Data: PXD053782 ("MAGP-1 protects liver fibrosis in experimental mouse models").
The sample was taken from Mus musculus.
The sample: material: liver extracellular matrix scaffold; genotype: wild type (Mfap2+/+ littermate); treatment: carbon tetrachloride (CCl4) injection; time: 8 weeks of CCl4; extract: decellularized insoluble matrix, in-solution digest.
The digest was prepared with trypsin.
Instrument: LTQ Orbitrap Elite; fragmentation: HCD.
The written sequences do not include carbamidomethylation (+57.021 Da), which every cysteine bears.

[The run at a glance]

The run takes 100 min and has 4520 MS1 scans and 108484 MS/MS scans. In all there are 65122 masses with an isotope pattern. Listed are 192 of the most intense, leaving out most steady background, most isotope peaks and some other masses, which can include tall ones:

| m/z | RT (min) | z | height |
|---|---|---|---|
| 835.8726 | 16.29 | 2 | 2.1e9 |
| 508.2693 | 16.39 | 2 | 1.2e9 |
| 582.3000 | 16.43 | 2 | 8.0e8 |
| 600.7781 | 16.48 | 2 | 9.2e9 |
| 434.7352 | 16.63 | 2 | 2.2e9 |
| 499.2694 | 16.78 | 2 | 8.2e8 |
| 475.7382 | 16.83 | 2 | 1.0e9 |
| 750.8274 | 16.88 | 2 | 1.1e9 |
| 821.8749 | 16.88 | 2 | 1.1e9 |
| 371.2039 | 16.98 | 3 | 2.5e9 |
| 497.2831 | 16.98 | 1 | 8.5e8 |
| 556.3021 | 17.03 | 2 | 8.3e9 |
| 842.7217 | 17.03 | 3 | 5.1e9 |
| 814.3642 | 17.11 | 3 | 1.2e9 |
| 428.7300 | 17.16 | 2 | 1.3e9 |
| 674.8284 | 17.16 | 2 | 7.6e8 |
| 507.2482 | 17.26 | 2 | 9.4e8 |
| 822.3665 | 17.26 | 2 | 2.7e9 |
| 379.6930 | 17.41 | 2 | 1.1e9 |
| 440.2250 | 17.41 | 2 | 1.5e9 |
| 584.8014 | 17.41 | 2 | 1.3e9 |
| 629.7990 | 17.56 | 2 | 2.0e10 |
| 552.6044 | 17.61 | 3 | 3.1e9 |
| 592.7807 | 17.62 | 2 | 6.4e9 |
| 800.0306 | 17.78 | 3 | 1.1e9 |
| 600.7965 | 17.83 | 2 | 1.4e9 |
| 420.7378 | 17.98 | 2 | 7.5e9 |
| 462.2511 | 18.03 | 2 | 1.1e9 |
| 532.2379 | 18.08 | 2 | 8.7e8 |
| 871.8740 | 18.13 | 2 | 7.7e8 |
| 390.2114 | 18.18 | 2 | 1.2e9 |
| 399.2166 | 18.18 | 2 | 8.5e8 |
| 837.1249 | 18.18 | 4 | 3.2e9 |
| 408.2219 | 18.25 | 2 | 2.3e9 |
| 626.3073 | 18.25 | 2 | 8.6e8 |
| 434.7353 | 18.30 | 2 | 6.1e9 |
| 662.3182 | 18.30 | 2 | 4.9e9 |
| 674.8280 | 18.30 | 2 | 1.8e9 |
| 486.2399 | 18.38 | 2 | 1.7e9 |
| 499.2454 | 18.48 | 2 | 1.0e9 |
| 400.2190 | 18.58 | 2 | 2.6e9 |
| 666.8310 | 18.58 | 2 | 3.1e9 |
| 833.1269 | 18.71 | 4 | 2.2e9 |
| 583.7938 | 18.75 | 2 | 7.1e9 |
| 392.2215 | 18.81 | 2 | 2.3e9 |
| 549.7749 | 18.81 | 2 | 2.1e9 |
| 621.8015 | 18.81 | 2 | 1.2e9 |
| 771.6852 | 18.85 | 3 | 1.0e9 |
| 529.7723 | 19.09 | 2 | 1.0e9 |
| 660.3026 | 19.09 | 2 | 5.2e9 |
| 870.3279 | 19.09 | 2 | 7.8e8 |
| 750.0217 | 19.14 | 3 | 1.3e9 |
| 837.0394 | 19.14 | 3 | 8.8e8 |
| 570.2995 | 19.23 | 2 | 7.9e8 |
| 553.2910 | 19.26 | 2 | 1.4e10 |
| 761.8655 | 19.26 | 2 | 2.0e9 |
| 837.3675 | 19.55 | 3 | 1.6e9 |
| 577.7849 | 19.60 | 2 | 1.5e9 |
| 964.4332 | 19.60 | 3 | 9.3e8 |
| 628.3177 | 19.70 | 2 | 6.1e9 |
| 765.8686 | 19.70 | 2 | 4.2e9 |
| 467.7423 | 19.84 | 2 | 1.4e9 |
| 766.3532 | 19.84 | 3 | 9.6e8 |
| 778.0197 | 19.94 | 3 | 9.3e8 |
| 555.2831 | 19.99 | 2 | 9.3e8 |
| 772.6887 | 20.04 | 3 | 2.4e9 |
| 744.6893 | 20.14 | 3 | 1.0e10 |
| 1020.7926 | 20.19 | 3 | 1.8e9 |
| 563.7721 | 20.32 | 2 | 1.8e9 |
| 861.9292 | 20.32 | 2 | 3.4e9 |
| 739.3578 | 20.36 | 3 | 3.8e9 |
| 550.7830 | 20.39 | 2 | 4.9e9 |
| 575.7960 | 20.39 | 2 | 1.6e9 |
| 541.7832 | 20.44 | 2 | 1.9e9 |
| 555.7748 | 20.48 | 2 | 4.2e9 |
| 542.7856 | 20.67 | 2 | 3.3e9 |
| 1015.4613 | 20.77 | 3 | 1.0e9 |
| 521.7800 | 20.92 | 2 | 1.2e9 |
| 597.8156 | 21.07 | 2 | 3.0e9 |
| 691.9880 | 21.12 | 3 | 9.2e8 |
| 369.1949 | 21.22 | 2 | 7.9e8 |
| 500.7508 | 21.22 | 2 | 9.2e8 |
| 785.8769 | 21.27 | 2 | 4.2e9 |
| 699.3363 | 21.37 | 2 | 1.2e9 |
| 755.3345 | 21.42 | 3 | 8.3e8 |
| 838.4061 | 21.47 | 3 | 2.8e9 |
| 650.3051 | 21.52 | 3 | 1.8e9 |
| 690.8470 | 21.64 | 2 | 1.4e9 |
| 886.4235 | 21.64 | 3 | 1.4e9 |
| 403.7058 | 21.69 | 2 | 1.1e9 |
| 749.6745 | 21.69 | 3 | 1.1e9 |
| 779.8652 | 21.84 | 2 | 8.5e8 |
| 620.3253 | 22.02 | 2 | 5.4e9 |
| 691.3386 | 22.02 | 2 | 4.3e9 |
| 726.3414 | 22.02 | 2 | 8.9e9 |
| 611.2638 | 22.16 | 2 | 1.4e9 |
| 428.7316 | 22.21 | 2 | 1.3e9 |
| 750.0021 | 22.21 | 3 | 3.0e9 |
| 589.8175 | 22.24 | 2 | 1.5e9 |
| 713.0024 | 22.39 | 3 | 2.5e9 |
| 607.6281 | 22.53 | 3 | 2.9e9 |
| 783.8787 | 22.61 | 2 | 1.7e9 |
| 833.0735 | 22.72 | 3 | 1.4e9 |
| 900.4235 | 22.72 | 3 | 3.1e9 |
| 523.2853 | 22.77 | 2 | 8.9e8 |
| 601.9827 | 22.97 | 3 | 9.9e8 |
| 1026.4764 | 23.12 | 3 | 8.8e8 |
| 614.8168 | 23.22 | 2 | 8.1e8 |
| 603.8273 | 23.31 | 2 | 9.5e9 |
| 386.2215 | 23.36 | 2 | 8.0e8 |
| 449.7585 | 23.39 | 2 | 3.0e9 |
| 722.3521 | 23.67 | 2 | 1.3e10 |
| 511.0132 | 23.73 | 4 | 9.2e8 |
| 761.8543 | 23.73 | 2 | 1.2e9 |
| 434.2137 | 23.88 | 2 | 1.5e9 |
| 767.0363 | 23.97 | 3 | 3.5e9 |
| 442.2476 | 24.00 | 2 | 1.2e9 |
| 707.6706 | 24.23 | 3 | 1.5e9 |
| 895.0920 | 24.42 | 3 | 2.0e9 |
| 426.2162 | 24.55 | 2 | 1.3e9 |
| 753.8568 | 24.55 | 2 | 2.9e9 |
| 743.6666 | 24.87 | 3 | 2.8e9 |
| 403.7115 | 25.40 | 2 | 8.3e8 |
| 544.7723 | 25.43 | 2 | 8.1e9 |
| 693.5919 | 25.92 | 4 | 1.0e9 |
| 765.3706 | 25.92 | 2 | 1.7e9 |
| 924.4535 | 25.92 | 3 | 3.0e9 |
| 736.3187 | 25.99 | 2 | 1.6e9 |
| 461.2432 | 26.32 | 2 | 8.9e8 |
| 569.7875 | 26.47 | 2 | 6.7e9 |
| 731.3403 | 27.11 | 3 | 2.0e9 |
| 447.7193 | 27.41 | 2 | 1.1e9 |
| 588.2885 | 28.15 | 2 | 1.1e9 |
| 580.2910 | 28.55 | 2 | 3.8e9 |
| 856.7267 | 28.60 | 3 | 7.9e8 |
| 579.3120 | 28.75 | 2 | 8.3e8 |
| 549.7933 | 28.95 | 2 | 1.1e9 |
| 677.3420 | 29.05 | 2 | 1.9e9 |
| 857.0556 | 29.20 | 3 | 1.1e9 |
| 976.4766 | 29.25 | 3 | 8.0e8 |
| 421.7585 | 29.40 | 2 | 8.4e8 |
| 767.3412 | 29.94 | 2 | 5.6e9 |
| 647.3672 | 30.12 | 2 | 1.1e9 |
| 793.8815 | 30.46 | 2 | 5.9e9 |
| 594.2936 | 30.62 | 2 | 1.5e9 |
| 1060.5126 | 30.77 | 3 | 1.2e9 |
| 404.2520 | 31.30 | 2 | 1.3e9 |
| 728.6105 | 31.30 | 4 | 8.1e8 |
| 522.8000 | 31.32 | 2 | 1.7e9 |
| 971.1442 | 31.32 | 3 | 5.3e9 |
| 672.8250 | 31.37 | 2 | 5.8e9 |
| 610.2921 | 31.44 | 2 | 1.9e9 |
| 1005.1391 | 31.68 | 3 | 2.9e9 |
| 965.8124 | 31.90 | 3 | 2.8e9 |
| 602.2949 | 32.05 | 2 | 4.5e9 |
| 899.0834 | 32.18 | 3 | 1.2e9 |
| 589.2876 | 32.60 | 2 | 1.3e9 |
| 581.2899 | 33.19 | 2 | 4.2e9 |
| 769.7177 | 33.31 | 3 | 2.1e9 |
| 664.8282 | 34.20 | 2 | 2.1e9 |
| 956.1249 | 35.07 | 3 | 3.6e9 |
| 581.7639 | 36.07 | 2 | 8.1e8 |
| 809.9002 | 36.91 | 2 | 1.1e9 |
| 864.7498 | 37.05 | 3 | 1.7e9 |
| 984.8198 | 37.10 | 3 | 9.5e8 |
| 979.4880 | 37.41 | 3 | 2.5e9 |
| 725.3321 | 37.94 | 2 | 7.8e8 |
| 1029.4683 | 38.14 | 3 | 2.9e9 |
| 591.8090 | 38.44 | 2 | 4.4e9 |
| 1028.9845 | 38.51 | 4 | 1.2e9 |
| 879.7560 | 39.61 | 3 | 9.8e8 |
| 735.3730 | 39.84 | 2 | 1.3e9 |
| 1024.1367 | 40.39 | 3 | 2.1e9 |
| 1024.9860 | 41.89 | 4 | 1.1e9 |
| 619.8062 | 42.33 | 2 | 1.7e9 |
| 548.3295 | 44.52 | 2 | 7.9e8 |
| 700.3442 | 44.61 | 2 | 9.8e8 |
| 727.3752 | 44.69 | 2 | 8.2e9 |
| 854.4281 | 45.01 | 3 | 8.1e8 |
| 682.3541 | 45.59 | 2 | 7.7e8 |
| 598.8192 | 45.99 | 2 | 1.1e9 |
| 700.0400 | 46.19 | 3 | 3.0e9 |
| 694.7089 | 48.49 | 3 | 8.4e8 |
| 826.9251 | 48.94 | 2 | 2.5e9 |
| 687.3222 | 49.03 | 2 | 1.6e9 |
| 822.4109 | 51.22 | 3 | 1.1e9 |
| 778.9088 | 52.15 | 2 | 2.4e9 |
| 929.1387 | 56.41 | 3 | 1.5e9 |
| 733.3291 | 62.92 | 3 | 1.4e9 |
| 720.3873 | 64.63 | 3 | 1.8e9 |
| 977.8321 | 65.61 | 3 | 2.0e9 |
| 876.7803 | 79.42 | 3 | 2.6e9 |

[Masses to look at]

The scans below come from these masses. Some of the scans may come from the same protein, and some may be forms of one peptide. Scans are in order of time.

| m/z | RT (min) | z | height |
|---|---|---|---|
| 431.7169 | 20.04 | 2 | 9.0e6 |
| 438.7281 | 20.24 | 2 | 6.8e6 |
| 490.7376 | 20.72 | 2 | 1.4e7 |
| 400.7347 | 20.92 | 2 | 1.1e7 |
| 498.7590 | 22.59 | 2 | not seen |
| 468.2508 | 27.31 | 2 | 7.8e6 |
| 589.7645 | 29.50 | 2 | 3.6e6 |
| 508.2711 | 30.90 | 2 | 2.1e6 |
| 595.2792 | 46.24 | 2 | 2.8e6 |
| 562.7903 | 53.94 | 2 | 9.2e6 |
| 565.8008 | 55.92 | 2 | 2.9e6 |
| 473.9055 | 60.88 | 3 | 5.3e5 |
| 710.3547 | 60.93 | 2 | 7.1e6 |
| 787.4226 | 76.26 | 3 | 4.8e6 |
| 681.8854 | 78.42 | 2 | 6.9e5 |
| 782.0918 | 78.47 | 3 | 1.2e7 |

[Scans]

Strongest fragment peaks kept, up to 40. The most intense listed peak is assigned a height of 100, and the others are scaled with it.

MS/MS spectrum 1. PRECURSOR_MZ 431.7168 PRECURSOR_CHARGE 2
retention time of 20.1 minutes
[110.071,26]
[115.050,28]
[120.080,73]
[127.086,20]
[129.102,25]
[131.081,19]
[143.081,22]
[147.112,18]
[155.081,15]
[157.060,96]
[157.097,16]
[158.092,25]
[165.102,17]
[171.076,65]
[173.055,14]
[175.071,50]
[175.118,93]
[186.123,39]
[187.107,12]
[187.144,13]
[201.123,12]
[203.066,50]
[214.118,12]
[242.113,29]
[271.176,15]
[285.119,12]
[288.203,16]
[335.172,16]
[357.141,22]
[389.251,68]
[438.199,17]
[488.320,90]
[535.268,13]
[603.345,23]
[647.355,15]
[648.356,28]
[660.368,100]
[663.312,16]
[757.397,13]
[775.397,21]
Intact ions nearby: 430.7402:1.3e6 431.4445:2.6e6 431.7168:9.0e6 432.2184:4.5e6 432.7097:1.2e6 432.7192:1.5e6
Peak identities: y6 (660.368), y1 (175.118), y4 (488.320), y3 (389.251), a2 (175.071), b2 (203.066), y1-NH3 (158.092), y5 (603.345), y7 (775.397), y2 (288.203), y2-NH3 (271.176), int(DG) (173.055), int(VT) (201.123)
Best match: SDGDVTLR [99%]
From: Histocompatibility 2, Q region locus 4 (H2-Q4, Q8HWB2)

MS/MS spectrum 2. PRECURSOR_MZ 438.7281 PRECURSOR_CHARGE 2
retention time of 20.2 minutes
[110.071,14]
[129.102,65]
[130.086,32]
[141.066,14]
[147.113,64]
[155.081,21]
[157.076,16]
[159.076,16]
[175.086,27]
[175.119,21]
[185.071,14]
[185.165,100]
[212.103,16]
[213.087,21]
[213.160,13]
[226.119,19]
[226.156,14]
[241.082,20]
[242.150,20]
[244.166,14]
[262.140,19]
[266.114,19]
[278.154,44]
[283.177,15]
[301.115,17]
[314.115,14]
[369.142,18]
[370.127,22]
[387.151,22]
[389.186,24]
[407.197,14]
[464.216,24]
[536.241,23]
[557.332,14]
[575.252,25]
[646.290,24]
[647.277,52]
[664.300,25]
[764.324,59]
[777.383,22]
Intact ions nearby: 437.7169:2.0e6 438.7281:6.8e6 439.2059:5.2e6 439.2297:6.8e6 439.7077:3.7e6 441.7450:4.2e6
Peak identities: a2 (185.165), y1-H2O (129.102), y1 (147.113), y5-NH3 (647.277), y2 (278.154), y1-NH3 (130.086), y5 (664.300), y5-H2O (646.290), y3-H2O (389.186), y4 (536.241), int(QEE) (387.151), y6 (777.383), int(LQ) (242.150), int(QEE-H2O) (369.142), y3 (407.197), b2 (213.160)
Best match: VLQEEMK [99%]
From: Elongation factor-like GTPase 1 (Efl1, Q8C0D5)

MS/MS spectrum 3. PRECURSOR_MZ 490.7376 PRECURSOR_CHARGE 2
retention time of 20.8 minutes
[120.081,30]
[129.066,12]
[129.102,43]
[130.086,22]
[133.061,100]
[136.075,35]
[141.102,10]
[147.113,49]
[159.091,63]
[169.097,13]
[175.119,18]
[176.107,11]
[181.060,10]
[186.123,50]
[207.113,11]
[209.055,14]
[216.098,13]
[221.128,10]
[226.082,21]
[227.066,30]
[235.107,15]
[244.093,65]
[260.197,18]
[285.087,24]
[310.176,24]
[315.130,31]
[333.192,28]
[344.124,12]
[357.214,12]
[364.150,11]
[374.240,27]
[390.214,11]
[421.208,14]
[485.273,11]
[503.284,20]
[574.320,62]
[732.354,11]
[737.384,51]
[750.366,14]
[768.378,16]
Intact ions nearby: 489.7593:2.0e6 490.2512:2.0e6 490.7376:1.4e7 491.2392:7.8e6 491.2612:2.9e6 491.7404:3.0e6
Peak identities: b2 (244.093), y5 (574.320), y6 (737.384), y1 (147.113), y1-H2O (129.102), Y immonium (136.075), int(AEN) (315.130), b2-NH3 (227.066), y3 (374.240), y1-NH3 (130.086), b2-H2O (226.082), y4 (503.284), y2 (260.197), int(YA) (235.107), a2 (216.098), y3-NH3 (357.214), y4-H2O (485.273), int(YAE) (364.150), int(YA-CO) (207.113)
Best match: DQYAENLK [99%]
From: Golgin subfamily A member 2 (Golga2, Q921M4)

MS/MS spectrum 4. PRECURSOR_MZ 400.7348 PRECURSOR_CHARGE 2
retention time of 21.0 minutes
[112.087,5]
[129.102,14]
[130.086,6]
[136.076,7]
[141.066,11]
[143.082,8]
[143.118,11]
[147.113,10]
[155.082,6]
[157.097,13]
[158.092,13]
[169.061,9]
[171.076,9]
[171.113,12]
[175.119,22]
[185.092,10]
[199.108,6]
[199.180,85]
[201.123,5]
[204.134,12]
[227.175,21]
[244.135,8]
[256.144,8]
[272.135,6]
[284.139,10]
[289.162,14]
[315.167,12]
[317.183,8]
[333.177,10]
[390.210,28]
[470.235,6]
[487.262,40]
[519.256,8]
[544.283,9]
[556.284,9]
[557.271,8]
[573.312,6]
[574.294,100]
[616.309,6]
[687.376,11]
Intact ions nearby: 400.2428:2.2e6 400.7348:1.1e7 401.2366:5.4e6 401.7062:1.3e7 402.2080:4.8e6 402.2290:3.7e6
Peak identities: y6 (574.294), a2 (199.180), y5 (487.262), y4 (390.210), y1 (175.119), b2 (227.175), y3 (289.162), int(SP-CO) (157.097), y1-NH3 (158.092), int(PT-CO) (171.113), y7 (687.376), int(SP) (185.092), y6-H2O (556.284), y6-NH3 (557.271), y5^2+ (244.135), int(PT) (199.108), y5-NH3 (470.235), y3-NH3 (272.135), int(IS) (201.123), R-NH3 immonium (112.087)
Best match: LISPTGGR [99%]
From: Protein transport protein Sec24A (Sec24a, Q3U2P1)

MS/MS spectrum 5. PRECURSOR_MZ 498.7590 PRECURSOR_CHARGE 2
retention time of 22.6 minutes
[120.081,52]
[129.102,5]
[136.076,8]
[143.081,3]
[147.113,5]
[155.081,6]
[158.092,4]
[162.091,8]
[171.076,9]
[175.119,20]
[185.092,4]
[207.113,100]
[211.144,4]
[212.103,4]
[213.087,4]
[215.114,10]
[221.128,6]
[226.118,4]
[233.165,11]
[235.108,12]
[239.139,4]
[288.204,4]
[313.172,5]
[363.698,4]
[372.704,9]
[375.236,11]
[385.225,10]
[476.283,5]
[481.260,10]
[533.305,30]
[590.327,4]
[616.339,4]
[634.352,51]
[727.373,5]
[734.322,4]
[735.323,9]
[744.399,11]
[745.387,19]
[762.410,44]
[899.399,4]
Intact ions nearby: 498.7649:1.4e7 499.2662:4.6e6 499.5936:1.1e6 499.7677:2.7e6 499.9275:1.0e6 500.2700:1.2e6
Peak identities: a2 (207.113), F immonium (120.081), y6 (634.352), y7 (762.410), y5 (533.305), y1 (175.119), y7-NH3 (745.387), b2 (235.108), y3 (375.236), y7-H2O (744.399), y7-H2O^2+ (372.704), y4 (476.283), y6-H2O (616.339), y1-NH3 (158.092), y2 (288.204)
Best match: SFQTGTSIR [99%]
From: Protein transport protein Sec24A (Sec24a, Q3U2P1)

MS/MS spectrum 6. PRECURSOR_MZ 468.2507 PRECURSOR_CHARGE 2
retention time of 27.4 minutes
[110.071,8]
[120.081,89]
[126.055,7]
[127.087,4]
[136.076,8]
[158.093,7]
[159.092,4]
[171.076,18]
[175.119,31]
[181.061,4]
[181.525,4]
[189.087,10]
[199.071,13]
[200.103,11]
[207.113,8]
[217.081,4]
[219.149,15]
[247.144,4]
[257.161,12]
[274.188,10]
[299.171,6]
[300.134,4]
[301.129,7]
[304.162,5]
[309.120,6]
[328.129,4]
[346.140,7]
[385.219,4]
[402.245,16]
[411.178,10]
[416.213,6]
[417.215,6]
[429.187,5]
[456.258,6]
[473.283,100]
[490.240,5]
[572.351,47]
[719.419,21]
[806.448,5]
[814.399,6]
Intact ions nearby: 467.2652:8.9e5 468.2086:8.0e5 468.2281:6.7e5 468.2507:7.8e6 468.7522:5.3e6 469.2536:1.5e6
Peak identities: y4 (473.283), F immonium (120.081), y5 (572.351), y1 (175.119), y6 (719.419), y3 (402.245), int(FV-CO) (219.149), b2-H2O (199.071), y2-NH3 (257.161), int(AQ) (200.103), y2 (274.188), a2 (189.087), y1-NH3 (158.093), b3-H2O (346.140), int(VAQ) (299.171), y4-NH3 (456.258), y7 (806.448), y3-NH3 (385.219), b2 (217.081), int(FV) (247.144)
Best match: ESFVAQVR [99%]
From: Serine/threonine-protein kinase WNK1 (Wnk1, P83741)

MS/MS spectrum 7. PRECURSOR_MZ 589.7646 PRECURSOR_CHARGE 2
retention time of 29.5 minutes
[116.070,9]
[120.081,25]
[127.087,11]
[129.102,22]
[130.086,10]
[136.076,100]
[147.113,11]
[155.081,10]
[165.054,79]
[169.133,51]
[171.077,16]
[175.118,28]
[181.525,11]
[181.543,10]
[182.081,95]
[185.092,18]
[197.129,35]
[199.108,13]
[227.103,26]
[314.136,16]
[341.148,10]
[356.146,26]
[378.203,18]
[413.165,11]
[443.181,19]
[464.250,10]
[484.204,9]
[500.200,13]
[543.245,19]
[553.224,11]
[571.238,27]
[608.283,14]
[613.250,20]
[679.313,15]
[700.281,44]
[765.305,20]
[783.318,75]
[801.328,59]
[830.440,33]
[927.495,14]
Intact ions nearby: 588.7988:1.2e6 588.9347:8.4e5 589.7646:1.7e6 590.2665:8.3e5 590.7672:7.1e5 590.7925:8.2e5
Peak identities: Y immonium (136.076), y1 (182.081), b8-H2O (783.318), b8 (801.328), int(PV-CO) (169.133), b7 (700.281), int(PV) (197.129), b6 (571.238), int(PEE) (356.146), int(PE) (227.103), int(PEEGAE) (613.250), b4 (443.181), a6 (543.245), b2 (185.092), y3 (378.203), b3 (314.136), int(TP) (199.108), b5 (500.200), int(PEEG) (413.165), b6-H2O (553.224), int(PEEGA) (484.204)
Best match: SPEEGAETPVY [99%]
From: Carbonyl reductase [NADPH] 1 (Cbr1, P48758)

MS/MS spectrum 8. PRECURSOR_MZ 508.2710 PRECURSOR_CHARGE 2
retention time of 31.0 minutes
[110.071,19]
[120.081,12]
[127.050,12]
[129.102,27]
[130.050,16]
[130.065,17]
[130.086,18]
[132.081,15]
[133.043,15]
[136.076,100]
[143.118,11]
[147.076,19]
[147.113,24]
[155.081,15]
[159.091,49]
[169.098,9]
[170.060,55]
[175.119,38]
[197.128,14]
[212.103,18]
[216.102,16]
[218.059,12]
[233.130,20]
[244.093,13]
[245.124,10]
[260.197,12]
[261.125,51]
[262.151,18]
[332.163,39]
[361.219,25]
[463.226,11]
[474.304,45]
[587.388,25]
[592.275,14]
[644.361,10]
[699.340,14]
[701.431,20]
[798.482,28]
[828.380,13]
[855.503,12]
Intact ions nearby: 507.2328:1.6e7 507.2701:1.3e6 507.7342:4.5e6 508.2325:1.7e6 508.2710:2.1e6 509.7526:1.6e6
Peak identities: y4 (474.304), y1 (175.119), y7 (798.482), y5 (587.388), y3 (361.219), y6 (701.431), y2 (262.151), a1 (133.043), y8 (855.503), b2 (218.059), y2-NH3 (245.124)
Best match: CGPNILVSR [99%]
From: Elongation factor-like GTPase 1 (Efl1, Q8C0D5)

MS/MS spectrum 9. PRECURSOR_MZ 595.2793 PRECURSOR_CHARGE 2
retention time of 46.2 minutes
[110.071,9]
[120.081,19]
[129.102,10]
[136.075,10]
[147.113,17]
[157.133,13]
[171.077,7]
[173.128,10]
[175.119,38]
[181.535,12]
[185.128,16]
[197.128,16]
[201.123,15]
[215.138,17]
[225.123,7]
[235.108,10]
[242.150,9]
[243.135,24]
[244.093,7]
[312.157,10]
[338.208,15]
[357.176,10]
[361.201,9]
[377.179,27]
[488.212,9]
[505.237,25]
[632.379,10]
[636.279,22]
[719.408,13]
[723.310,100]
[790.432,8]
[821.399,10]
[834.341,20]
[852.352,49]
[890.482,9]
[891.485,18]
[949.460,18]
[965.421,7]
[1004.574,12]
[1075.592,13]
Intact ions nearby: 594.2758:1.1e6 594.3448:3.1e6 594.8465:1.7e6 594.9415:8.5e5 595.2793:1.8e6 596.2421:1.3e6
Peak identities: y6 (723.310), y7 (852.352), y1 (175.119), y3 (377.179), y4 (505.237), int(LE) (243.135), y5 (636.279), y7-H2O (834.341), int(LE-CO) (215.138), a2 (197.128), b3 (338.208), y4-NH3 (488.212), b2 (225.123)
Best match: [Gln->pyro-Glu]-QILESMQSDR [99%]
From: Golgin subfamily A member 2 (Golga2, Q921M4)

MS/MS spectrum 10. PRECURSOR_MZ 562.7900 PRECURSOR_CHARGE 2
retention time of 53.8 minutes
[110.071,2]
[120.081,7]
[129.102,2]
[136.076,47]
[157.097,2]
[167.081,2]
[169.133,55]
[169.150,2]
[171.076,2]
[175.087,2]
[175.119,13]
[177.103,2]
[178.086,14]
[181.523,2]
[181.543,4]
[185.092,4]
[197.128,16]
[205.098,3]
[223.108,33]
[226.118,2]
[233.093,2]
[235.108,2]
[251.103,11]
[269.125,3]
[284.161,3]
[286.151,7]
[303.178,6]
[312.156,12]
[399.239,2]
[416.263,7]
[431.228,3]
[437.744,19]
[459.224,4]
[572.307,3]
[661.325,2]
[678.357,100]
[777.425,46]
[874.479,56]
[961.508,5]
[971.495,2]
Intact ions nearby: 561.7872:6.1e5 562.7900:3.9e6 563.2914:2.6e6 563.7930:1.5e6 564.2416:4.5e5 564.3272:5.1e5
Peak identities: y5 (678.357), y7 (874.479), int(PV-CO) (169.133), Y immonium (136.076), y6 (777.425), a2 (223.108), y7^2+ (437.744), int(PV) (197.128), y1 (175.119), int(PVD) (312.156), b2 (251.103), F immonium (120.081), y3 (416.263), y2-NH3 (286.151), y2 (303.178), y8 (961.508), int(PVDF) (459.224), int(SP) (185.092), int(SPV) (284.161), int(PVDFL) (572.307), y5-NH3 (661.325), y3-NH3 (399.239), int(SP-CO) (157.097), int(SP-H2O) (167.081), b2-H2O (233.093)
Best match: YSPVDFLQR [99%]
From: Elongation factor-like GTPase 1 (Efl1, Q8C0D5)

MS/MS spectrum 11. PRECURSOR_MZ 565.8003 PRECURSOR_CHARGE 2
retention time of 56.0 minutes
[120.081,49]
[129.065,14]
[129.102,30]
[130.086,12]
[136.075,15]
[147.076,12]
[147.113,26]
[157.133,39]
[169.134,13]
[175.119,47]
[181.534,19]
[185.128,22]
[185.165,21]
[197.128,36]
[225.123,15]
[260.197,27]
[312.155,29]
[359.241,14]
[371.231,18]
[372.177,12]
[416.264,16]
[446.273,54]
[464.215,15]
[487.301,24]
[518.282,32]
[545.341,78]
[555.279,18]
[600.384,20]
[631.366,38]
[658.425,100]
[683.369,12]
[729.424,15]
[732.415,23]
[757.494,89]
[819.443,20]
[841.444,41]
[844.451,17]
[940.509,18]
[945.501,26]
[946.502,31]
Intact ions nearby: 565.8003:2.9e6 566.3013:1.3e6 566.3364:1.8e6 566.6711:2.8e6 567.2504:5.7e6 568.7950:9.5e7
Peak identities: y5 (631.366), a2 (197.128), y4 (518.282), y1-H2O (129.102), b3 (312.155), y2 (260.197), y1 (147.113), y6 (732.415), y7 (819.443), y3-H2O (371.231), b2 (225.123), y1-NH3 (130.086), int(IEE) (372.177)
Best match: [Gln->pyro-Glu]-QLSSTIEELK [99%]
From: Golgin subfamily A member 2 (Golga2, Q921M4)
Probably mixed in: ALTDELAALGR (2+, m/z 565.31): y1 (175.119), b2 (185.128), y4 (416.264), y5 (487.301), y6 (600.384), y7 (729.424), y8 (844.451), y9 (945.501)

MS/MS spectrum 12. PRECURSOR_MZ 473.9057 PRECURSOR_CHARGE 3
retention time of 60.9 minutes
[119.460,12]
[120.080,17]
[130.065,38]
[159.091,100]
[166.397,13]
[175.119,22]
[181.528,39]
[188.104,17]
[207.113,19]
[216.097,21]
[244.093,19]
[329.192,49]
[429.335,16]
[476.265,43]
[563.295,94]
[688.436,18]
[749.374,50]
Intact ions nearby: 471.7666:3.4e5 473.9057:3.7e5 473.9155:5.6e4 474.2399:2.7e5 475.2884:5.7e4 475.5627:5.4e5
Peak identities: W immonium (159.091), y5 (563.295), y6 (749.374), y3 (329.192), y4 (476.265), y1 (175.119), b2 (216.097), int(DQ) (244.093), F immonium (120.080), a2 (188.104)
Best match: NTVDQIWSFGPR [99%]
From: Elongation factor-like GTPase 1 (Efl1, Q8C0D5)

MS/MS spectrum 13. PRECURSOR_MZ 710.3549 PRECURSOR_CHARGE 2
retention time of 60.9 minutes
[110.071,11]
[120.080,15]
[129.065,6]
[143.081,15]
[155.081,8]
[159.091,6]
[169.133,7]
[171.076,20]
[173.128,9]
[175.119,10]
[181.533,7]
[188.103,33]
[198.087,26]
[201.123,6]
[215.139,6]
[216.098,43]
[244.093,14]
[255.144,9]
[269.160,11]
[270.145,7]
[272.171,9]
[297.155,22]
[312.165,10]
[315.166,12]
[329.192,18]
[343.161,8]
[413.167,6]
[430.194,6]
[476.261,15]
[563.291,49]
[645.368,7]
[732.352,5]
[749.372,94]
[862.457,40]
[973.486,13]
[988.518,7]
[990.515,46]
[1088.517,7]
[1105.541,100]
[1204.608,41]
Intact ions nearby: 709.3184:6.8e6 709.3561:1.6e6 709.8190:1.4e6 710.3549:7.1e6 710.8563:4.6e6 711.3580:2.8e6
Same neutral mass as scan 12, at another charge and at about the same time. Recurring here: that scan's b2, y1, y3, y4, y5 and y6.
Peak identities: y9 (1105.541), y6 (749.372), y5 (563.291), y8 (990.515), b2 (216.098), y10 (1204.608), y7 (862.457), a2 (188.103), b2-H2O (198.087), b3-H2O (297.155), y3 (329.192), y4 (476.261), F immonium (120.080), int(DQ) (244.093), y8-NH3 (973.486), b3 (315.166), y3-NH3 (312.165), y1 (175.119), int(TV-CO) (173.128), y2-NH3 (255.144), y2 (272.171), int(GP) (155.081), int(VDQ) (343.161), y9-NH3 (1088.517), int(TV) (201.123), W immonium (159.091), b4-NH3 (413.167), b4 (430.194), y6-NH3 (732.352)
Best match: NTVDQIWSFGPR [99%]
From: Elongation factor-like GTPase 1 (Efl1, Q8C0D5)

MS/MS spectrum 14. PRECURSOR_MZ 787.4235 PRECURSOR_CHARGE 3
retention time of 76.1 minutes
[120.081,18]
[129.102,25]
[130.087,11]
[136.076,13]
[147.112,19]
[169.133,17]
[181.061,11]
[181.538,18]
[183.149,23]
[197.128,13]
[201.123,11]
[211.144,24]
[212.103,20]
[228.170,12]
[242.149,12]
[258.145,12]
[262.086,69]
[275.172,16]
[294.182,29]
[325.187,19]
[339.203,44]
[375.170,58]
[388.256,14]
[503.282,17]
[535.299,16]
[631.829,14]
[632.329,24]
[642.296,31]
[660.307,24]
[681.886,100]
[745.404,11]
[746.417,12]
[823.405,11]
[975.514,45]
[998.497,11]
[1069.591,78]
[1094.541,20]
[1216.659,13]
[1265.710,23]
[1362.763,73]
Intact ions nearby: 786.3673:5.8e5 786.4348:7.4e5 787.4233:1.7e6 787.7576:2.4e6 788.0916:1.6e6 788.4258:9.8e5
Peak identities: y12^2+ (681.886), y9 (1069.591), y12 (1362.763), b2 (262.086), b3 (375.170), int(PLQ) (339.203), b6-H2O (642.296), int(PPV) (294.182), y1-H2O (129.102), b6 (660.307), y5 (632.329), int(LP) (211.144), int(LP-CO) (183.149), y11 (1265.710), int(PN) (212.103), y1 (147.112), int(PNL) (325.187), int(PV-CO) (169.133), y4 (503.282), y9^2+ (535.299), y2 (275.172), y3 (388.256), int(PV) (197.128), y2-NH3 (258.145), int(LQ) (242.149), y6 (745.404), b9 (998.497), y1-NH3 (130.087)
Best match: NM[Oxidation]LPSTPLQPPVPNLLEDIQK [99%]
From: Protein transport protein Sec24A (Sec24a, Q3U2P1)

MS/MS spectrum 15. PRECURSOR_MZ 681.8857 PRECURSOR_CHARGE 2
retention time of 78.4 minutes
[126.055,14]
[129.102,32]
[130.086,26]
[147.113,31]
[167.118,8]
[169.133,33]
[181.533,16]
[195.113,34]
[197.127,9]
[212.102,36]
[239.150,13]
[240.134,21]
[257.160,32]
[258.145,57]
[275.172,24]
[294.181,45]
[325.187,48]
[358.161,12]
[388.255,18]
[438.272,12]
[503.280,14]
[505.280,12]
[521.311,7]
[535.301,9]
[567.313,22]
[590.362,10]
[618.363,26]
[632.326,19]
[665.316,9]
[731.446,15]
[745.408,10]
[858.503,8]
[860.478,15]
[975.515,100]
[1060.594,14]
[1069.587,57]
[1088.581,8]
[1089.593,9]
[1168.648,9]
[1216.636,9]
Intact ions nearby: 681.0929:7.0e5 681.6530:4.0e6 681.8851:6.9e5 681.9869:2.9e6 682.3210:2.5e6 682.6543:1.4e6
Relative to scan 14, this peptide measures about 997.49 Da lighter. Shared peaks include that scan's y1, y2, y3, y4, y5, y6, y9 and y9^2+.
Peak identities: b9 (975.515), y9 (1069.587), y2-NH3 (258.145), int(PNL) (325.187), b3 (294.181), int(PN) (212.102), b2 (195.113), int(PV-CO) (169.133), y2-H2O (257.160), y1-H2O (129.102), y1 (147.113), b6 (618.363), y1-NH3 (130.086), y2 (275.172), int(PNLLE) (567.313), y5 (632.326), y3 (388.255), b7 (731.446), y4 (503.280), b5 (505.280), int(PNLL) (438.272), int(LED) (358.161), a6 (590.362), y6 (745.408), int(PV) (197.127), y10 (1168.648), y9^2+ (535.301), a2 (167.118), int(PVPNL) (521.311)
Best match: PPVPNLLEDIQK [99%]
From: Protein transport protein Sec24A (Sec24a, Q3U2P1)

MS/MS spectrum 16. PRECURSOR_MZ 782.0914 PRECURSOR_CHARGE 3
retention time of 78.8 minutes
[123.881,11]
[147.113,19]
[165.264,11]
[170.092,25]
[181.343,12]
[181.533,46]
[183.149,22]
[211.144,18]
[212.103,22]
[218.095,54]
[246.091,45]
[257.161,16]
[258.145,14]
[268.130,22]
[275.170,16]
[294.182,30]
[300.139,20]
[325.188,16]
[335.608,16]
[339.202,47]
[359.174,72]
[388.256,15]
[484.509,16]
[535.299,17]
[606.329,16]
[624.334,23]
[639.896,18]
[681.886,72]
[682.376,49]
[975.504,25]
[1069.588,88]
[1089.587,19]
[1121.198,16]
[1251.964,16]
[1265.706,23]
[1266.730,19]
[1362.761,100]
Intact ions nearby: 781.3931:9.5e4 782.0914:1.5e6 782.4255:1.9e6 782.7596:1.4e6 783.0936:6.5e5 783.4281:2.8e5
Against scan 14, the neutral mass is about 16.00 Da lighter. Recurring here: scan 14's y1, y2, y3, y9, y9^2+, y11, y12 and y12^2+. Moved by the same mass: scan 14's b2 to 246.091, b3 to 359.174.
Peak identities: y12 (1362.761), y9 (1069.588), y12^2+ (681.886), b3 (359.174), a2 (218.095), int(PLQ) (339.202), b2 (246.091), int(PPV) (294.182), y11 (1265.706), int(PSTPLQ) (624.334), int(PN) (212.103), int(LP-CO) (183.149), y1 (147.113), int(LP) (211.144), y9^2+ (535.299), int(PNL) (325.188), y2 (275.170), y2-H2O (257.161), y3 (388.256), y2-NH3 (258.145)
Best match: NMLPSTPLQPPVPNLLEDIQK [90%]
From: Protein transport protein Sec24A (Sec24a, Q3U2P1)

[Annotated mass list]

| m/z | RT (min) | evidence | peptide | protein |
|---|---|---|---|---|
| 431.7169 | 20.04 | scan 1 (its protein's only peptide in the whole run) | SDGDVTLR | H2-Q4 (rests on one peptide) |
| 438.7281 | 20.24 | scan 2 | VLQEEMK | Efl1 |
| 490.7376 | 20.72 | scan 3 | DQYAENLK | Golga2 |
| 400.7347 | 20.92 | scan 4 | LISPTGGR | Sec24a |
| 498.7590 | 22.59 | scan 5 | SFQTGTSIR | Sec24a |
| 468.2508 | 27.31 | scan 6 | ESFVAQVR | Wnk1 |
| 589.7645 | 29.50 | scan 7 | SPEEGAETPVY | Cbr1 |
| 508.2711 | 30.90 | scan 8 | CGPNILVSR | Efl1 |
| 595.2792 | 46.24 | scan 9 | [Gln->pyro-Glu]-QILESMQSDR | Golga2 |
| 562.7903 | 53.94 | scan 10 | YSPVDFLQR | Efl1 |
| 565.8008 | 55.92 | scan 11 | [Gln->pyro-Glu]-QLSSTIEELK | Golga2 |
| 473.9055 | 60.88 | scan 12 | NTVDQIWSFGPR | Efl1 |
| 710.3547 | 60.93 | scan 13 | NTVDQIWSFGPR | Efl1 |
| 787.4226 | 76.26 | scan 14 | NM[Oxidation]LPSTPLQPPVPNLLEDIQK | Sec24a |
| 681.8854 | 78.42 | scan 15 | PPVPNLLEDIQK | Sec24a |
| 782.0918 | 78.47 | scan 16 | NMLPSTPLQPPVPNLLEDIQK | Sec24a |

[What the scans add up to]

- Scans 2, 8, 10, 12 and 13: 4 peptides of Elongation factor-like GTPase 1 (Efl1, Q8C0D5). These scans cover residues 529-537, 818-829, 831-839 and 1017-1023 of its 1127 residues.
- Scans 3, 9 and 11: 3 peptides of Golgin subfamily A member 2 (Golga2, Q921M4). These scans cover residues 175-184, 394-401 and 523-532 of its 999 residues.
- Scans 4, 5, 14, 15 and 16: 4 peptides of Protein transport protein Sec24A (Sec24a, Q3U2P1). These scans cover residues 355-375, 623-630 and 908-916 of its 1090 residues.